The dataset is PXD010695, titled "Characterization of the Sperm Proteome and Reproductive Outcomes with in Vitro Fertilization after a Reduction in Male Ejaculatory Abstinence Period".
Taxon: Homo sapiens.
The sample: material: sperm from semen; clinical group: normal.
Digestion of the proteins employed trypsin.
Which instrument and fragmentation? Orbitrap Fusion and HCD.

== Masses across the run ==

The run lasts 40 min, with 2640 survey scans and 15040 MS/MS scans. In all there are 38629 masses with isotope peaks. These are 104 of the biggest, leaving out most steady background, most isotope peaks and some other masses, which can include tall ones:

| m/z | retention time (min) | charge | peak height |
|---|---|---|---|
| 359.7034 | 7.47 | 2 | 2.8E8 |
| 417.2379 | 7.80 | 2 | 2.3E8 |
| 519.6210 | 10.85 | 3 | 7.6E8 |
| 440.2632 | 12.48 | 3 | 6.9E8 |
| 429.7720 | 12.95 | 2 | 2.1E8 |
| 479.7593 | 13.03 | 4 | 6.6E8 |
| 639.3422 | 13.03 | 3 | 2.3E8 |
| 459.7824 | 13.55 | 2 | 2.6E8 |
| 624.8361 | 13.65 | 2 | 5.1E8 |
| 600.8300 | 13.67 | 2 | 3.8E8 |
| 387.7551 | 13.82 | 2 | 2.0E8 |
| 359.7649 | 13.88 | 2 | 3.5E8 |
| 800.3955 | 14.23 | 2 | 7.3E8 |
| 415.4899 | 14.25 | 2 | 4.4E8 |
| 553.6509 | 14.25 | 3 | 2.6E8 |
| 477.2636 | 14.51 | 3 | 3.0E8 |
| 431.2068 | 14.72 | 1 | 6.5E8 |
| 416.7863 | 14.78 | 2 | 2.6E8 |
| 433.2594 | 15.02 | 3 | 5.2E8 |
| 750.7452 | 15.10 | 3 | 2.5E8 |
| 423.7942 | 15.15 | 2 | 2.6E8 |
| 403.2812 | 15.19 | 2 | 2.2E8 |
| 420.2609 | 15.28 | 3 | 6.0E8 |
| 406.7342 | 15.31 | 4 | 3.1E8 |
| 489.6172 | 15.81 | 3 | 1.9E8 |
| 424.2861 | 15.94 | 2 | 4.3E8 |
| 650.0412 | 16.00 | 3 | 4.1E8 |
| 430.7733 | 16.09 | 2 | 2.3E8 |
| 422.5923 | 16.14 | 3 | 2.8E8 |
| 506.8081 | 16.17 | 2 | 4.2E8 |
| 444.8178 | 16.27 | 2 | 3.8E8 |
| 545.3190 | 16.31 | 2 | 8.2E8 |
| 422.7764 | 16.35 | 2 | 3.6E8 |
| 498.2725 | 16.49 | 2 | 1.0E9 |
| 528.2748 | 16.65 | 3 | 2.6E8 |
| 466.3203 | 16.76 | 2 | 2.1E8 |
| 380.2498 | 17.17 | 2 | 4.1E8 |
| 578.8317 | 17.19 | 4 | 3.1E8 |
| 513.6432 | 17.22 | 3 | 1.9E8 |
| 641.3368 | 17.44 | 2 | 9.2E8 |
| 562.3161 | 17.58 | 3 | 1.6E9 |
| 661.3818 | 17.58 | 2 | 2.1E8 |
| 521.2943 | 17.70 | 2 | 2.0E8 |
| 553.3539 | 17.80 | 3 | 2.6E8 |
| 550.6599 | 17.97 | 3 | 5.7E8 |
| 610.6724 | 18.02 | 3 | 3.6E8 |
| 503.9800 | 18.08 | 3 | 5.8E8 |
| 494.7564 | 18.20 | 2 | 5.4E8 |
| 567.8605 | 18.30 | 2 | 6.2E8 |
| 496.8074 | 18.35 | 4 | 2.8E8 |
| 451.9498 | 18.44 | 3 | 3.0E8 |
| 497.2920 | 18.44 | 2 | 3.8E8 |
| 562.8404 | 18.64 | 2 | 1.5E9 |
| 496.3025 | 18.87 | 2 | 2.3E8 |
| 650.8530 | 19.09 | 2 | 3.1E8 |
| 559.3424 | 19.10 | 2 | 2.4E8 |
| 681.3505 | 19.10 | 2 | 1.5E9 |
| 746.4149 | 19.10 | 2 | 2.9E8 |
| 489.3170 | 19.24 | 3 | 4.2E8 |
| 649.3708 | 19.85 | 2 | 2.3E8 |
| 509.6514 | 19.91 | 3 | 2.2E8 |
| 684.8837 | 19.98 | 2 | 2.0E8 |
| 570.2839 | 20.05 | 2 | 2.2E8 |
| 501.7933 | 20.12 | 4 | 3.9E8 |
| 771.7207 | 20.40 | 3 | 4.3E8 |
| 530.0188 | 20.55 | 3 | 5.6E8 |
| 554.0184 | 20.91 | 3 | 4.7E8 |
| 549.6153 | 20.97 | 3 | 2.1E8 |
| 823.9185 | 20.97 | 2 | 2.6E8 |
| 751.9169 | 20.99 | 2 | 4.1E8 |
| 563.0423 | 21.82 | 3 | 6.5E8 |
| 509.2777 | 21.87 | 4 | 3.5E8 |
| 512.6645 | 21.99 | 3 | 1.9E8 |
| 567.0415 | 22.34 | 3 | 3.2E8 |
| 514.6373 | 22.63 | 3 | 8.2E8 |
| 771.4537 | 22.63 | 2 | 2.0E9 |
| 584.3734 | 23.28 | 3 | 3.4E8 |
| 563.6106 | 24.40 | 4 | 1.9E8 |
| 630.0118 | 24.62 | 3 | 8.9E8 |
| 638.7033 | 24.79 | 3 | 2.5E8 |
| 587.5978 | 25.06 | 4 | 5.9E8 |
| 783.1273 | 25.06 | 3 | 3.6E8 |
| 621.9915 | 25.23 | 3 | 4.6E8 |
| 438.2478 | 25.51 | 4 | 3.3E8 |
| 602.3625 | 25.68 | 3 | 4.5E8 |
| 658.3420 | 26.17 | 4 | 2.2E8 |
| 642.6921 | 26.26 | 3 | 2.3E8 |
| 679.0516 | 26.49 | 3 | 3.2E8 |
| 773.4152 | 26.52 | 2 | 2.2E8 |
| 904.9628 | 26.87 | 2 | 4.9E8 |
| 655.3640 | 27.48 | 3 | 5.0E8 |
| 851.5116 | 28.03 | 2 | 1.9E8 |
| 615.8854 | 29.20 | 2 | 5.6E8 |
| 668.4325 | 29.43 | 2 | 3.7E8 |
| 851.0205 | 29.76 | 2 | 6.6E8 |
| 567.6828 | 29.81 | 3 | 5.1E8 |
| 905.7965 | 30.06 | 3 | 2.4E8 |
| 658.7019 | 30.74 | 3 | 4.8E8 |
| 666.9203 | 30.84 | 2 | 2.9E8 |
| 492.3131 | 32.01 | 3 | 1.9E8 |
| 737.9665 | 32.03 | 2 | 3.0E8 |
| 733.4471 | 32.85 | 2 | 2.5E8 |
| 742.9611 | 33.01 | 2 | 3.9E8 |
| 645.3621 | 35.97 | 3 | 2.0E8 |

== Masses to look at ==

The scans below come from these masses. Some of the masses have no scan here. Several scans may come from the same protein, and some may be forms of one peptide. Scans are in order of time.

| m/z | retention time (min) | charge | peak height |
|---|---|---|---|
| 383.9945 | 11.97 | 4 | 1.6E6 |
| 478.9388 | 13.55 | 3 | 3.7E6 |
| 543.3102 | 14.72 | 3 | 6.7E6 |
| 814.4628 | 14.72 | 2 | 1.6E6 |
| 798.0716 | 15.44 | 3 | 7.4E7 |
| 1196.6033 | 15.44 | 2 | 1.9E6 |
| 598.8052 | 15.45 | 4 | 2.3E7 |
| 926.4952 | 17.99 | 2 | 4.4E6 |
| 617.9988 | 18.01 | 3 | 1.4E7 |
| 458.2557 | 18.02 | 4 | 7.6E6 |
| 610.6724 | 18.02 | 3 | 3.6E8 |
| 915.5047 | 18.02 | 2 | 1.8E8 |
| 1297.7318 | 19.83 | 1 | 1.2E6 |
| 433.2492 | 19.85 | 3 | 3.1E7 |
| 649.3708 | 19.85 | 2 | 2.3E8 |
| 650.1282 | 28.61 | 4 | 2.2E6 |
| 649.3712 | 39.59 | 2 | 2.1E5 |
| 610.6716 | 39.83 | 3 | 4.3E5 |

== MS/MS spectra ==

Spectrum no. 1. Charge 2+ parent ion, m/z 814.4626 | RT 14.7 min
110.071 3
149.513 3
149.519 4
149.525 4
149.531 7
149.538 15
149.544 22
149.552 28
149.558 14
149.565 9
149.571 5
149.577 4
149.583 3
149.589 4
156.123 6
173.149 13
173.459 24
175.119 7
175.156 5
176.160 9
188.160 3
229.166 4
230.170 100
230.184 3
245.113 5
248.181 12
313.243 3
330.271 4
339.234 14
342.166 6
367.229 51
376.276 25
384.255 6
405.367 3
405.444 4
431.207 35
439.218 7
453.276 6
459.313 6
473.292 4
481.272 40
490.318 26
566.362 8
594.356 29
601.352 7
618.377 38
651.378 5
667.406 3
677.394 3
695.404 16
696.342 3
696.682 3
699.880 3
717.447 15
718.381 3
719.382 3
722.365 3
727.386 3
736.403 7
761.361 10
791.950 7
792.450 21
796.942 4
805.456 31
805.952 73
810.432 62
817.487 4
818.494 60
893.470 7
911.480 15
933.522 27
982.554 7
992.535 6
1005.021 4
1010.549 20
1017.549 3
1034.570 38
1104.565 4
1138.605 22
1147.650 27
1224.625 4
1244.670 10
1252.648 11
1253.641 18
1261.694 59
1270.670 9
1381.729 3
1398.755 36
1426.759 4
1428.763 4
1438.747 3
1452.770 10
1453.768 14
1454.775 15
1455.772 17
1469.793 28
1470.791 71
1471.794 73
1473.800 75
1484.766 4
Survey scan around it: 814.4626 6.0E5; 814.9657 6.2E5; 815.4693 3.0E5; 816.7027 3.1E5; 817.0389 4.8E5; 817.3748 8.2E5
Potential peptides:
#1 [+229.1629]-HNLTDTVQNK[+229.1629] [very strong, 99%]
From: A-kinase anchor protein 3 (AKAP3, O75969)
Peak assignments: Imm-H at 110.07 | cleaved tag at 230.17 | a1 at 339.23 | b1 at 367.23 | y1 at 376.28 | a2 at 453.28 | y2-NH3 at 473.29 | b2 at 481.27 | y2 at 490.32 | a3 at 566.36 | b3 at 594.36 | y3-NH3 at 601.35 | y3 at 618.38 | a4 at 667.41 | b4-H2O at 677.39 | b4 at 695.40 | y4 at 717.45 | prec-H2O++ at 805.46 | prec-NH3++ at 805.95 | b5 at 810.43 | y5 at 818.49 | b6-H2O at 893.47 | b6 at 911.48 | y6 at 933.52 | a7 at 982.55 | b7-H2O at 992.54 | b7 at 1010.55 | y7-NH3 at 1017.55 | y7 at 1034.57 | b8 at 1138.61 | y8 at 1147.65 | y9-NH3 at 1244.67 | b9 at 1252.65 | y9 at 1261.69

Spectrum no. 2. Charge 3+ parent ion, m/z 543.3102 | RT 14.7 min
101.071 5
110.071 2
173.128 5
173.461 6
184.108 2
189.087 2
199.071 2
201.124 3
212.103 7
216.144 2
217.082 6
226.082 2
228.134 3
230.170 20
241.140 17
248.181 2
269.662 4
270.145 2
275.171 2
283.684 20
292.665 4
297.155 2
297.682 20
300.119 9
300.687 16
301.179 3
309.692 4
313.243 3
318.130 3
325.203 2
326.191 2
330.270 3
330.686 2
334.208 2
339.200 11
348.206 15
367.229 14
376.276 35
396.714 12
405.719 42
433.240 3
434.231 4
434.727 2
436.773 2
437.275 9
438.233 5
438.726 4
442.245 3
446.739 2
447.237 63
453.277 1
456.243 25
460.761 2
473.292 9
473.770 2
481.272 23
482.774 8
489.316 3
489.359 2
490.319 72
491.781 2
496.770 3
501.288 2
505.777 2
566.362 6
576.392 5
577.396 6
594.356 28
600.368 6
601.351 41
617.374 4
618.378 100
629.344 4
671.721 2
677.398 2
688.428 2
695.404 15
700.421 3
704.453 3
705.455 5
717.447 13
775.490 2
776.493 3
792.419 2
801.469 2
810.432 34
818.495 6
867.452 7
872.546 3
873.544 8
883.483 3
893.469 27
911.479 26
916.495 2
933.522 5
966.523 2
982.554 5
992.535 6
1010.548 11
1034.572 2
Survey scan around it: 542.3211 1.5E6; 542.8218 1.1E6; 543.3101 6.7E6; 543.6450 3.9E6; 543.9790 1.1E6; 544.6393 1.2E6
The same neutral mass as scan 1, at another charge and at about the same time. Shared peaks include that scan's b7, y1, y2, y3, y4, y5, y6 and y7.
Potential peptides:
#1 [+229.1629]-HNLTDTVQNK[+229.1629] [very strong, 99%]
From: A-kinase anchor protein 3 (AKAP3, O75969)
Peak assignments: Imm-Q at 101.07 | Imm-H at 110.07 | int(TV-CO) at 173.13 | int(TD-CO) at 189.09 | int(TD-H2O) at 199.07 | int(TV) at 201.12 | int(TD) at 217.08 | int(NL) at 228.13 | cleaved tag at 230.17 | b2++ at 241.14 | b3++ at 297.68 | int(TDT-H2O) at 300.12 | y3-NH3++ at 301.18 | y3++ at 309.69 | int(TDT) at 318.13 | b4-H2O++ at 339.20 | b4++ at 348.21 | b1 at 367.23 | y1 at 376.28 | b5-H2O++ at 396.71 | b5++ at 405.72 | b6-H2O++ at 447.24 | a2 at 453.28 | b6++ at 456.24 | y2-NH3 at 473.29 | b2 at 481.27 | y2 at 490.32 | b7-H2O++ at 496.77 | b7++ at 505.78 | a3 at 566.36 | b3 at 594.36 | y3-H2O at 600.37 | y3-NH3 at 601.35 | y3 at 618.38 | b4-H2O at 677.40 | b4 at 695.40 | y4-NH3 at 700.42 | y4 at 717.45 | b5-H2O at 792.42 | y5-NH3 at 801.47 | b5 at 810.43 | y5 at 818.50 | a6 at 883.48 | b6-H2O at 893.47 | b6 at 911.48 | y6-NH3 at 916.50 | y6 at 933.52 | a7 at 982.55 | b7-H2O at 992.54 | b7 at 1010.55 | y7 at 1034.57

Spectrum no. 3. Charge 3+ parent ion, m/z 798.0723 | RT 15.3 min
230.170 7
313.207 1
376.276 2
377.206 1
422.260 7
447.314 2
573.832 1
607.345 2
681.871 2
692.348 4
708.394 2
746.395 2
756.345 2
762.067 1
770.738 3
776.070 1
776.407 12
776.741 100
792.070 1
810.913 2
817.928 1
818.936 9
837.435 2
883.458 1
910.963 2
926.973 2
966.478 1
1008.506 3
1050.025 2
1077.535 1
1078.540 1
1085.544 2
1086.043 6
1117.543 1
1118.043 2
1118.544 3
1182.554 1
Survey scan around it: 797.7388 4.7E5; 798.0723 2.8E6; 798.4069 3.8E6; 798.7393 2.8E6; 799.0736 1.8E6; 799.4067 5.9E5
Potential peptides:
#1 [+229.1629]-M[+15.9949]YSEPK[+229.1629]SEEETC[+57.0215]AK[+229.1629] [very strong, 99%]
From: A-kinase anchor protein 3 (AKAP3, O75969)
Peak assignments: cleaved tag at 230.17 | y1 at 376.28 | b1 at 377.21 | y2 at 447.31 | y3 at 607.35 | b4-CH4SO at 692.35 | y4 at 708.39 | b4 at 756.35 | prec-CH4SO+++ at 776.74 | prec-H2O+++ at 792.07 | y10++ at 818.94 | y5 at 837.44 | y11++ at 883.46 | y12++ at 926.97 | y6 at 966.48 | y13++ at 1008.51 | y8 at 1182.55

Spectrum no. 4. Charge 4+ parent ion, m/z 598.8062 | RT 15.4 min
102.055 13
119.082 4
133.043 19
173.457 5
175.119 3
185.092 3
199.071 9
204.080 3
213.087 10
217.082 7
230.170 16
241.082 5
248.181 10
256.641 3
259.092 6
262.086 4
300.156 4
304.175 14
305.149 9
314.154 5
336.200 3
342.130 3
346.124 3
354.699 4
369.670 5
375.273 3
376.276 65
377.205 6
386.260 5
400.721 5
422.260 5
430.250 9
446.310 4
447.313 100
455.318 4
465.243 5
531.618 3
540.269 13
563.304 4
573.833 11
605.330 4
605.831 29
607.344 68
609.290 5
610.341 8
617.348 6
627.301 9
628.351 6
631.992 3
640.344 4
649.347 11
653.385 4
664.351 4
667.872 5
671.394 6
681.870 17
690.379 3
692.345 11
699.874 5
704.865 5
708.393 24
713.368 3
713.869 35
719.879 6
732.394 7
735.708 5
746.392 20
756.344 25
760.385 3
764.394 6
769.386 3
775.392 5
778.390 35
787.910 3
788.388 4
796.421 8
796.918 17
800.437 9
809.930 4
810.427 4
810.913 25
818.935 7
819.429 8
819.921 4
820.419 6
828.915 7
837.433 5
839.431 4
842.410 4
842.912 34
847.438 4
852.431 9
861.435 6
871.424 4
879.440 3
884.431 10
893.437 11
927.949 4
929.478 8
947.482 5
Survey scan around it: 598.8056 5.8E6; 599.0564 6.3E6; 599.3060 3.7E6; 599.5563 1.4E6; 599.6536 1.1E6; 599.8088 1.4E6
The same neutral mass as scan 3, in a different charge state and at about the same time. Shared peaks include scan 3's b1, b4, y1, y2, y3, y4, y5 and y10++.
Potential peptides:
#1 [+229.1629]-M[+15.9949]YSEPK[+229.1629]SEEETC[+57.0215]AK[+229.1629] [very strong, 99%]
From: A-kinase anchor protein 3 (AKAP3, O75969)
Peak assignments: Imm-E at 102.06 | Imm-C(cam) at 133.04 | int(SE-H2O) at 199.07 | int(SE) at 217.08 | cleaved tag at 230.17 | int(EE-H2O) at 241.08 | int(EE) at 259.09 | int(TC[+57.0215]) at 262.09 | y3++ at 304.18 | int(SEE) at 346.12 | y4++ at 354.70 | y1 at 376.28 | b1 at 377.21 | y2 at 447.31 | int(PK[+229.1629]) at 455.32 | b2 at 540.27 | b3-CH4SO at 563.30 | b6++ at 605.83 | y3 at 607.34 | b3-H2O at 609.29 | b3 at 627.30 | b7-H2O++ at 640.34 | b7++ at 649.35 | int(SEPK[+229.1629]) at 671.39 | y4-H2O at 690.38 | b4-CH4SO at 692.35 | b8-H2O++ at 704.87 | y4 at 708.39 | b8++ at 713.87 | b4 at 756.34 | b9-H2O++ at 769.39 | b9++ at 778.39 | int(PK[+229.1629]SEE) at 800.44 | y10-H2O++ at 809.93 | y10-NH3++ at 810.43 | y10++ at 818.94 | y5-H2O at 819.43 | y5 at 837.43 | b10++ at 842.91 | b11-H2O++ at 884.43 | b11++ at 893.44 | int(PK[+229.1629]SEEE) at 929.48

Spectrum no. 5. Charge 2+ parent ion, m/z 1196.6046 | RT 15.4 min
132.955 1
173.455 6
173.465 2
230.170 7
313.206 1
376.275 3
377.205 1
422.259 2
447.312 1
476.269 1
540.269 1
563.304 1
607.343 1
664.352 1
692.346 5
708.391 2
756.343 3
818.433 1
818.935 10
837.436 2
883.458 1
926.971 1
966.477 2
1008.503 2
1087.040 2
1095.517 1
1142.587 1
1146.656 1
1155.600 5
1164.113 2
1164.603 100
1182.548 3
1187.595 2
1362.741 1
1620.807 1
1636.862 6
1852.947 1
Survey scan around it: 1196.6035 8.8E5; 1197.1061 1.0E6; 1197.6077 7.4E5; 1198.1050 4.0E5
The same neutral mass as scan 3, in a different charge state and at about the same time. Shared peaks include scan 3's y4, y5, y6, y8, y10++, y11++, y12++ and y13++.
Potential peptides:
#1 [+229.1629]-M[+15.9949]YSEPK[+229.1629]SEEETC[+57.0215]AK[+229.1629] [very strong, 99%]
From: A-kinase anchor protein 3 (AKAP3, O75969)
Peak assignments: cleaved tag at 230.17 | y1 at 376.28 | b1 at 377.21 | y2 at 447.31 | b2-CH4SO at 476.27 | b2 at 540.27 | b3-CH4SO at 563.30 | y3 at 607.34 | b4-CH4SO at 692.35 | y4 at 708.39 | b4 at 756.34 | y10++ at 818.94 | y5 at 837.44 | y11++ at 883.46 | y12++ at 926.97 | y6 at 966.48 | y13++ at 1008.50 | y7 at 1095.52 | b6-CH4SO at 1146.66 | prec-CH4SO++ at 1164.60 | y8 at 1182.55 | prec-H2O++ at 1187.60 | b10-CH4SO at 1620.81 | y10 at 1636.86 | y12 at 1852.95

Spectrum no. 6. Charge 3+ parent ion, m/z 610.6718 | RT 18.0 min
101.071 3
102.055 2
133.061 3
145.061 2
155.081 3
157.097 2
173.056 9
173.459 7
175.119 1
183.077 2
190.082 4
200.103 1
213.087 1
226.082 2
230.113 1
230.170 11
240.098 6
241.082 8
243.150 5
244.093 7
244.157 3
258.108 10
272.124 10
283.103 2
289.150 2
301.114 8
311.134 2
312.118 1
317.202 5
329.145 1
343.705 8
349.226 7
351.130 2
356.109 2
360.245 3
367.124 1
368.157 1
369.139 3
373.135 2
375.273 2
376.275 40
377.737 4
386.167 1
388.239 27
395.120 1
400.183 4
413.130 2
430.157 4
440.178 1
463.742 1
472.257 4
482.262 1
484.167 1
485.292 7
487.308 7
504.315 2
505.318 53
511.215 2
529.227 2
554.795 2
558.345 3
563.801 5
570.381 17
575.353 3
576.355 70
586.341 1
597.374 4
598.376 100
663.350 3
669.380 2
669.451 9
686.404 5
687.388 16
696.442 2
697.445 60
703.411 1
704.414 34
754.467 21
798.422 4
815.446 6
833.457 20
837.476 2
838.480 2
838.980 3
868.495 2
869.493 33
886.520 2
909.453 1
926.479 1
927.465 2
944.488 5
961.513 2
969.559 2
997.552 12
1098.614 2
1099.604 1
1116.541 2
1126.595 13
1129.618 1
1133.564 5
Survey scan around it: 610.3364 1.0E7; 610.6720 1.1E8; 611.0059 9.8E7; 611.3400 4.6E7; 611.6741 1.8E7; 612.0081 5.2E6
Potential peptides:
#1 [+229.1629]-SAPIVGDQEQAEK[+229.1629] [very strong, 99%]
From: A-kinase anchor protein 3 (AKAP3, O75969)
Peak assignments: Imm-Q at 101.07 | Imm-E at 102.06 | int(GD-CO) at 145.06 | int(VG) at 157.10 | int(GD) at 173.06 | int(QA) at 200.10 | int(QE-CO) at 230.11 | cleaved tag at 230.17 | int(QE-H2O) at 240.10 | int(DQ) at 244.09 | y2-H2O++ at 244.16 | int(QE) at 258.11 | int(VGD) at 272.12 | int(GDQ) at 301.11 | int(EQA-H2O) at 311.13 | b1 at 317.20 | int(EQA) at 329.15 | y4-H2O++ at 343.71 | a2 at 360.25 | int(QEQ-H2O) at 368.16 | int(DQE) at 373.14 | y1 at 376.28 | int(QEQ) at 386.17 | b2 at 388.24 | int(VGDQ) at 400.18 | int(GDQE) at 430.16 | y6-H2O++ at 472.26 | int(PIVGD) at 482.26 | b3 at 485.29 | y2-H2O at 487.31 | y2 at 505.32 | y3-H2O at 558.35 | a4 at 570.38 | y3 at 576.36 | b4 at 598.38 | a5 at 669.45 | y4-H2O at 686.40 | y4-NH3 at 687.39 | b5 at 697.45 | y4 at 704.41 | b6 at 754.47 | y5-H2O at 815.45 | y5 at 833.46 | b7 at 869.49 | y6-NH3 at 944.49 | y6 at 961.51 | a8 at 969.56 | b8 at 997.55 | y8-NH3 at 1116.54 | b9 at 1126.60 | y8 at 1133.56

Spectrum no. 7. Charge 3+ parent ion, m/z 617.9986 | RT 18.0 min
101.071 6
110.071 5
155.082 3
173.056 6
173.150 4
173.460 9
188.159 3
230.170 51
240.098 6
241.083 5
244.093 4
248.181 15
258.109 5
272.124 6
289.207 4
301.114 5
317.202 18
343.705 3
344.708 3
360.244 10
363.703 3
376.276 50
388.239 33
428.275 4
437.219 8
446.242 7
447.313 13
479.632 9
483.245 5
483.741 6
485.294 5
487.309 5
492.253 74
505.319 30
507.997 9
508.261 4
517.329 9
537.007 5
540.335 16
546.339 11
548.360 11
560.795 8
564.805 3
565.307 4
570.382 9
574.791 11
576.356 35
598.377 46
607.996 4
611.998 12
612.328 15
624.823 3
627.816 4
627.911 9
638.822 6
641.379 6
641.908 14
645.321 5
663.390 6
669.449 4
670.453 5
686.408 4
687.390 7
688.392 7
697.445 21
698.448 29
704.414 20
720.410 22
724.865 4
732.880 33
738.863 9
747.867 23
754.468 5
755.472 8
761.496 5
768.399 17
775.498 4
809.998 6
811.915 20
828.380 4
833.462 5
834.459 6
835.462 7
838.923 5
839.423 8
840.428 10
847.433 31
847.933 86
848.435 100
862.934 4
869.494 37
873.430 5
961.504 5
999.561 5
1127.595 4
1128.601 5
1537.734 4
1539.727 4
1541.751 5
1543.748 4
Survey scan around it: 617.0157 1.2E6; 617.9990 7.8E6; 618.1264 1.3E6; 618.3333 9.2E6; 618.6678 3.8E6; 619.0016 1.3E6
Potential peptides: none found

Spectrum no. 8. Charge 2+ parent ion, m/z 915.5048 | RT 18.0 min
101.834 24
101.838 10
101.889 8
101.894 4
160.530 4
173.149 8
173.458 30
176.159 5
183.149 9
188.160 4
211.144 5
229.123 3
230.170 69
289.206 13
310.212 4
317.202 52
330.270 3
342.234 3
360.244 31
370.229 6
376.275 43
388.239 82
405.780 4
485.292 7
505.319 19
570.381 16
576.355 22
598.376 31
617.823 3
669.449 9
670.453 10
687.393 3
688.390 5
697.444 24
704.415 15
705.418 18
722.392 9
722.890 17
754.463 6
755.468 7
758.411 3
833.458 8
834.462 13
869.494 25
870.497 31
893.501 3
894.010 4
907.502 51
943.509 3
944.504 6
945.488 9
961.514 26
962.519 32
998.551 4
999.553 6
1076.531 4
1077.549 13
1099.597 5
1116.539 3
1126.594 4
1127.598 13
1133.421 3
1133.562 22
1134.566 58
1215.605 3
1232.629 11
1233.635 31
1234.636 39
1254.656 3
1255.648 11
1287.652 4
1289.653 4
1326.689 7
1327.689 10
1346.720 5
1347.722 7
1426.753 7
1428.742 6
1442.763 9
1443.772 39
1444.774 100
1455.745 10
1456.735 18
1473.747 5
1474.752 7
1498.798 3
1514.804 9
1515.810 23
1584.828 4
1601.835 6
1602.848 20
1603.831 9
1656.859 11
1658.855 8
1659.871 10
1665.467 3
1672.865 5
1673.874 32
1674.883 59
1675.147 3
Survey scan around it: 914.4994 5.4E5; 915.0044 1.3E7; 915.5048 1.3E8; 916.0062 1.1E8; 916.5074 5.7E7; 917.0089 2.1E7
Same neutral mass as scan 6, in a different charge state and at about the same time. Shared peaks include scan 6's b9, y1, y2, y3, y4, y5, y6 and y8.
Potential peptides:
#1 [+229.1629]-SAPIVGDQEQAEK[+229.1629] [very strong, 99%]
From: A-kinase anchor protein 3 (AKAP3, O75969)
Peak assignments: cleaved tag at 230.17 | a1 at 289.21 | int(PIV) at 310.21 | b1 at 317.20 | a2 at 360.24 | b2-H2O at 370.23 | y1 at 376.28 | b2 at 388.24 | b3 at 485.29 | y2 at 505.32 | a4 at 570.38 | y3 at 576.36 | b4 at 598.38 | a5 at 669.45 | y4-NH3 at 687.39 | b5 at 697.44 | y4 at 704.42 | b6 at 754.46 | y5 at 833.46 | b7 at 869.49 | y6-H2O at 943.51 | y6 at 961.51 | y8-NH3 at 1116.54 | b9 at 1126.59 | y8 at 1133.56 | y9-NH3 at 1215.61 | y9 at 1232.63 | b10 at 1254.66 | y11 at 1442.76

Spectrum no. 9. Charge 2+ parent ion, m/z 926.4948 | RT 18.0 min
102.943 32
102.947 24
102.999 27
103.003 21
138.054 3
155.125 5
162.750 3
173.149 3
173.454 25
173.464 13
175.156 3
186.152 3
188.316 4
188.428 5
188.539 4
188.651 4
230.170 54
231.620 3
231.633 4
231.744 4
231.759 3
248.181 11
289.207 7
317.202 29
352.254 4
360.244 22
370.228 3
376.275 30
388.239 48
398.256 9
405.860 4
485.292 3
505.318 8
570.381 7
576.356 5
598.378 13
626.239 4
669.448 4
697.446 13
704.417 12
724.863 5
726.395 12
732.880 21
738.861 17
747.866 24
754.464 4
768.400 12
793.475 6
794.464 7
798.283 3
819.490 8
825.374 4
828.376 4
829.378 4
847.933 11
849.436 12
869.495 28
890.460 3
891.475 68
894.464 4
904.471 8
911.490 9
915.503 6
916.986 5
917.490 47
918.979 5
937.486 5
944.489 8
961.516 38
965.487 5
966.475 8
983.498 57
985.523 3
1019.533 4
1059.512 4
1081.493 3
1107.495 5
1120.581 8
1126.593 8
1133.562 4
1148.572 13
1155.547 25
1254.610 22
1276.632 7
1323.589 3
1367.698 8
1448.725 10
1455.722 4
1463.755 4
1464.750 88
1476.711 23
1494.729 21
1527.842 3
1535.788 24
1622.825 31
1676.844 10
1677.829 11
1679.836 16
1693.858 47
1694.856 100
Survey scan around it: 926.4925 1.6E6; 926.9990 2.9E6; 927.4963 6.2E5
Relative to scan 8, this peptide measures about 21.98 Da heavier. Recurring here: that scan's b4, b5, b6, y1, y2, y3, y4 and y6. Shifted by that mass: that scan's b7 to 891.48, b9 to 1148.57, b10 to 1276.63, y8 to 1155.55, y9 to 1254.61.
Potential peptides:
#1 [+229.1629]-SAPIVGDQEQAEK[+229.1629] with a sodium ion in place of a proton (+21.982 Da); the site is not settled [strong, 90%]
From: A-kinase anchor protein 3 (AKAP3, O75969)
Peak assignments: cleaved tag at 230.17 | a1 at 289.21 | b1 at 317.20 | a2 at 360.24 | b2-H2O at 370.23 | y1 at 376.28 | b2 at 388.24 | b3 at 485.29 | y2 at 505.32 | a4 at 570.38 | y3 at 576.36 | b4 at 598.38 | a5 at 669.45 | b5 at 697.45 | y4 at 704.42 | y11++ at 732.88 | b6 at 754.46 | y12++ at 768.40 | b7 at 891.48 | prec-H2O++ at 917.49 | y6-NH3 at 944.49 | y6 at 961.52 | b8 at 1019.53 | y7-NH3 at 1081.49 | a9 at 1120.58 | b9 at 1148.57 | y8 at 1155.55 | y9 at 1254.61 | b10 at 1276.63 | y10 at 1367.70 | a12 at 1448.73 | y11 at 1464.75 | b12 at 1476.71 | y12 at 1535.79

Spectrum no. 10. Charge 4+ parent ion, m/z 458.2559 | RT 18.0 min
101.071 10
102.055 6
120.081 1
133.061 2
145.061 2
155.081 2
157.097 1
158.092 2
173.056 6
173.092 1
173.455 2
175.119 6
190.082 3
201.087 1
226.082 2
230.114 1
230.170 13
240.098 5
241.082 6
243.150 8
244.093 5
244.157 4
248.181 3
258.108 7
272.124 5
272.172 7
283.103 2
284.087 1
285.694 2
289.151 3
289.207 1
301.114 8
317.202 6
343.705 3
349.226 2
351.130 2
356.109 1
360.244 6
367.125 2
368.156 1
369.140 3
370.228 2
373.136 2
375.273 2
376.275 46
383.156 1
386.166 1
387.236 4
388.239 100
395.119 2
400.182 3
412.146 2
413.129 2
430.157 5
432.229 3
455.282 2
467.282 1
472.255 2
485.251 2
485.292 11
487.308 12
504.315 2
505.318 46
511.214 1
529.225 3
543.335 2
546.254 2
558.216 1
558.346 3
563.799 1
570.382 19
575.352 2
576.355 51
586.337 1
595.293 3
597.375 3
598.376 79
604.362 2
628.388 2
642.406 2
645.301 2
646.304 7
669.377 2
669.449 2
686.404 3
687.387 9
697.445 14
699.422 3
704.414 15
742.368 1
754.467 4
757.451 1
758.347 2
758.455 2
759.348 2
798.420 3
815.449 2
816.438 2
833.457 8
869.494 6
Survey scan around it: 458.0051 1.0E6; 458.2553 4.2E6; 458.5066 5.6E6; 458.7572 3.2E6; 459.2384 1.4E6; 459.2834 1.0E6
Same neutral mass as scan 8, at another charge and at about the same time. The peaks in common include scan 8's b5, b6, b7, y1, y2, y3, y4 and y5.
Potential peptides:
#1 [+229.1629]-SAPIVGDQEQAEK[+229.1629] [very strong, 99%]
From: A-kinase anchor protein 3 (AKAP3, O75969)
Peak assignments: Imm-Q at 101.07 | Imm-E at 102.06 | int(GD-CO) at 145.06 | int(VG) at 157.10 | int(GD) at 173.06 | int(AE-CO) at 173.09 | int(AE) at 201.09 | int(QE-CO) at 230.11 | cleaved tag at 230.17 | int(QE-H2O) at 240.10 | int(DQ) at 244.09 | y2-H2O++ at 244.16 | int(QE) at 258.11 | int(VGD) at 272.12 | a1 at 289.21 | int(GDQ) at 301.11 | b1 at 317.20 | y4-H2O++ at 343.71 | a2 at 360.24 | int(QEQ-H2O) at 368.16 | b2-H2O at 370.23 | int(DQE) at 373.14 | y1 at 376.28 | int(QEQ) at 386.17 | b2 at 388.24 | int(VGDQ) at 400.18 | int(GDQE) at 430.16 | b3-H2O at 467.28 | y6-H2O++ at 472.26 | b3 at 485.29 | y2-H2O at 487.31 | y2 at 505.32 | y3-H2O at 558.35 | a4 at 570.38 | y3 at 576.36 | b4 at 598.38 | a5 at 669.45 | y4-H2O at 686.40 | y4-NH3 at 687.39 | b5 at 697.45 | y4 at 704.41 | b6 at 754.47 | y5-H2O at 815.45 | y5-NH3 at 816.44 | y5 at 833.46 | b7 at 869.49

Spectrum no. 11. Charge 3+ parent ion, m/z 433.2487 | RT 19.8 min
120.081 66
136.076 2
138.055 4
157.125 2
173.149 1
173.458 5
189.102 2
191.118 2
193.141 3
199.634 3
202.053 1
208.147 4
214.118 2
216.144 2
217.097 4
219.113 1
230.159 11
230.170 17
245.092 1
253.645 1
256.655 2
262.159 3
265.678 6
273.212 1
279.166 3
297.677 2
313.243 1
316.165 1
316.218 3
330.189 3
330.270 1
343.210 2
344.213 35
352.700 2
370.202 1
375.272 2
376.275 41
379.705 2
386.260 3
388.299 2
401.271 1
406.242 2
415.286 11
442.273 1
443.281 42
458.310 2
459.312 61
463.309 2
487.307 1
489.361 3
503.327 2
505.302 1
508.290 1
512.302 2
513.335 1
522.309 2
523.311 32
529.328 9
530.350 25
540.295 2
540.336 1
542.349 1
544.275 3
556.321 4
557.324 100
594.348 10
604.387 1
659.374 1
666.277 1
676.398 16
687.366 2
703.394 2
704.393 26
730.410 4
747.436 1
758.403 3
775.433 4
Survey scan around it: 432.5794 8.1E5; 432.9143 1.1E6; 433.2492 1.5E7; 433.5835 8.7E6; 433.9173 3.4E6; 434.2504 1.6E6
Potential peptides:
#1 [+229.1629]-NVNFAM[+15.9949]K[+229.1629] [very strong, 99%]
From: A-kinase anchor protein 3 (AKAP3, O75969)
Peak assignments: Imm-F at 120.08 | int(FA-CO) at 191.12 | int(VN) at 214.12 | int(FA) at 219.11 | y2-CH4SO++ at 230.16 | cleaved tag at 230.17 | y2-NH3++ at 253.65 | y2++ at 262.16 | y3-CH4SO++ at 265.68 | y3++ at 297.68 | a1 at 316.22 | b1 at 344.21 | y1 at 376.28 | a2 at 415.29 | b2 at 443.28 | y2-CH4SO at 459.31 | y2-H2O at 505.30 | y2 at 523.31 | a3 at 529.33 | y3-CH4SO at 530.35 | b3-NH3 at 540.30 | b3 at 557.32 | y3 at 594.35 | a4 at 676.40 | b4-NH3 at 687.37 | b4 at 704.39 | a5 at 747.44 | b5-NH3 at 758.40 | b5 at 775.43

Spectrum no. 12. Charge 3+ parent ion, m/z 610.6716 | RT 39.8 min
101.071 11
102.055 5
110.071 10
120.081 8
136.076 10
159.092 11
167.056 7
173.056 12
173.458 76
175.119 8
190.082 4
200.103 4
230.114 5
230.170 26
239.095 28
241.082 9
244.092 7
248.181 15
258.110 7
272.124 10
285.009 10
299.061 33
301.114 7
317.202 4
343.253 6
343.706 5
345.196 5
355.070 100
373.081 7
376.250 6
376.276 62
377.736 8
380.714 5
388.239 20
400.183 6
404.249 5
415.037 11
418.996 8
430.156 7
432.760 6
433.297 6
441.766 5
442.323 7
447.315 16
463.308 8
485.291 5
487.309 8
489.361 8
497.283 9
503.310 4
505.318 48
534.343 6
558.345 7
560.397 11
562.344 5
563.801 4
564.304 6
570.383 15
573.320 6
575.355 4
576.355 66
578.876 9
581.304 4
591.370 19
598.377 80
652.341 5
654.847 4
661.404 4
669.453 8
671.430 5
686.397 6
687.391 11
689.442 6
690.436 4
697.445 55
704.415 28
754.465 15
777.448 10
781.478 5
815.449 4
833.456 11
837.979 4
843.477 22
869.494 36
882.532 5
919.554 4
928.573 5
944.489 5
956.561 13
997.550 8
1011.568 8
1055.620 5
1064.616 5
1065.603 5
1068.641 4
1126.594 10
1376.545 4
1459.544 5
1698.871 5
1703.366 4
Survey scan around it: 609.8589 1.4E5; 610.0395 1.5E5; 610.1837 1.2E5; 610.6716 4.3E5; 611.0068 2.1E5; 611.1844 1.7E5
The same precursor as scan 6, but 22 min later. Recurring here: that scan's b7, b8, b9, y1, y2, y3, y4 and y5.
Potential peptides:
#1 [+229.1629]-SAPIVGDQEQAEK[+229.1629] [very strong, 99%]
From: A-kinase anchor protein 3 (AKAP3, O75969)
Peak assignments: Imm-Q at 101.07 | Imm-E at 102.06 | cleaved tag at 230.17 | int(VGD) at 272.12 | int(GDQ) at 301.11 | b1 at 317.20 | y4-H2O++ at 343.71 | y1 at 376.28 | b2 at 388.24 | int(VGDQ) at 400.18 | int(GDQE) at 430.16 | b3 at 485.29 | y2-H2O at 487.31 | y2 at 505.32 | y3-H2O at 558.35 | a4 at 570.38 | y3 at 576.36 | b4 at 598.38 | a5 at 669.45 | y4-H2O at 686.40 | y4-NH3 at 687.39 | b5 at 697.45 | y4 at 704.42 | b6 at 754.47 | y5-H2O at 815.45 | y5 at 833.46 | b7 at 869.49 | y6-NH3 at 944.49 | b8 at 997.55 | b9 at 1126.59

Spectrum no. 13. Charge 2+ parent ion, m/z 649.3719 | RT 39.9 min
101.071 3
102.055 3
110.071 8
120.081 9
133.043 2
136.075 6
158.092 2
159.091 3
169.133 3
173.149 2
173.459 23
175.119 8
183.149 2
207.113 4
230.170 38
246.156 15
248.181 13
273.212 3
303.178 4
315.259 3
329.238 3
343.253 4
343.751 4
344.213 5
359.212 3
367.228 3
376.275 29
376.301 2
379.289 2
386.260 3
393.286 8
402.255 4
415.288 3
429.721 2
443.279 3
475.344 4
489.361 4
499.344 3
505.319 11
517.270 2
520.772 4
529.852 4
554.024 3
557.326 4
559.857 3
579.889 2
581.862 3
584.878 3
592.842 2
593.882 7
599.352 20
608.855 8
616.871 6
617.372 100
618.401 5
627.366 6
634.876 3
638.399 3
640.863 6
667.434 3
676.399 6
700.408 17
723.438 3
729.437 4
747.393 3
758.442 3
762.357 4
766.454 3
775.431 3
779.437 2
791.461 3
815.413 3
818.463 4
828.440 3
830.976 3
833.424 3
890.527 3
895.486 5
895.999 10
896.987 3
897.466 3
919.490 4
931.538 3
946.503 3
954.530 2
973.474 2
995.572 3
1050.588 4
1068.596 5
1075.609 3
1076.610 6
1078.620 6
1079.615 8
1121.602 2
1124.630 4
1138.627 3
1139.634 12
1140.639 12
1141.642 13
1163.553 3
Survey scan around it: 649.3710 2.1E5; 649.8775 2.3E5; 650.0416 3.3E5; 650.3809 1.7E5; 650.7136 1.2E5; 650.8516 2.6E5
Same neutral mass as scan 11, in a different charge state, but 20 min later. Shared peaks include that scan's b1, b2, b3, b5 and y1.
Potential peptides:
#1 [+229.1629]-NVNFAM[+15.9949]K[+229.1629] [strong, 90%]
From: A-kinase anchor protein 3 (AKAP3, O75969)
Peak assignments: Imm-F at 120.08 | cleaved tag at 230.17 | b1 at 344.21 | y1 at 376.28 | a2 at 415.29 | b2 at 443.28 | b3 at 557.33 | prec-CH4SO++ at 617.37 | prec-NH3++ at 640.86 | b5 at 775.43 | y5-CH4SO at 791.46 | y6-CH4SO at 890.53 | y6 at 954.53

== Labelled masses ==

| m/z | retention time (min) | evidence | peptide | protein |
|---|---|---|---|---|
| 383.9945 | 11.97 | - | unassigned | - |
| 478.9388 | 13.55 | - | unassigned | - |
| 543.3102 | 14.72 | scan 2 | [+229.1629]-HNLTDTVQNK[+229.1629] | AKAP3 |
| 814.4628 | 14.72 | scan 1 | [+229.1629]-HNLTDTVQNK[+229.1629] | AKAP3 |
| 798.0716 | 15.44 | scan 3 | [+229.1629]-M[+15.9949]YSEPK[+229.1629]SEEETC[+57.0215]AK[+229.1629] | AKAP3 |
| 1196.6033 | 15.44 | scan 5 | [+229.1629]-M[+15.9949]YSEPK[+229.1629]SEEETC[+57.0215]AK[+229.1629] | AKAP3 |
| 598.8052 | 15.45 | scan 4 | [+229.1629]-M[+15.9949]YSEPK[+229.1629]SEEETC[+57.0215]AK[+229.1629] | AKAP3 |
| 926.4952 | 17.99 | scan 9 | [+229.1629]-SAPIVGDQEQAEK[+229.1629] and a sodium ion in place of a proton (+21.982 Da), position not fixed by the fragments | AKAP3 |
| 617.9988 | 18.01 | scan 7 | unassigned | - |
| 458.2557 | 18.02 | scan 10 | [+229.1629]-SAPIVGDQEQAEK[+229.1629] | AKAP3 |
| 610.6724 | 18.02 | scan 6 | [+229.1629]-SAPIVGDQEQAEK[+229.1629] | AKAP3 |
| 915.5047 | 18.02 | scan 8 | [+229.1629]-SAPIVGDQEQAEK[+229.1629] | AKAP3 |
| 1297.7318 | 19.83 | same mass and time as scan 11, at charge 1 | [+229.1629]-NVNFAM[+15.9949]K[+229.1629] | AKAP3 |
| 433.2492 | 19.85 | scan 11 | [+229.1629]-NVNFAM[+15.9949]K[+229.1629] | AKAP3 |
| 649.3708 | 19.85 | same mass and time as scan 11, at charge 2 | [+229.1629]-NVNFAM[+15.9949]K[+229.1629] | AKAP3 |
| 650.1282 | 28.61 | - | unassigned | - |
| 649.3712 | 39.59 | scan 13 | [+229.1629]-NVNFAM[+15.9949]K[+229.1629] | AKAP3 |
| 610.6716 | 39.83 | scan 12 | [+229.1629]-SAPIVGDQEQAEK[+229.1629] | AKAP3 |

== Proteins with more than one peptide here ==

- Scans 1, 2, 3, 4, 5, 6, 8, 9, 10, 11, 12 and 13: 4 peptides of A-kinase anchor protein 3 (AKAP3, O75969). These scans cover residues 419-425, 434-447, 575-587 and 762-771 of its 853 residues.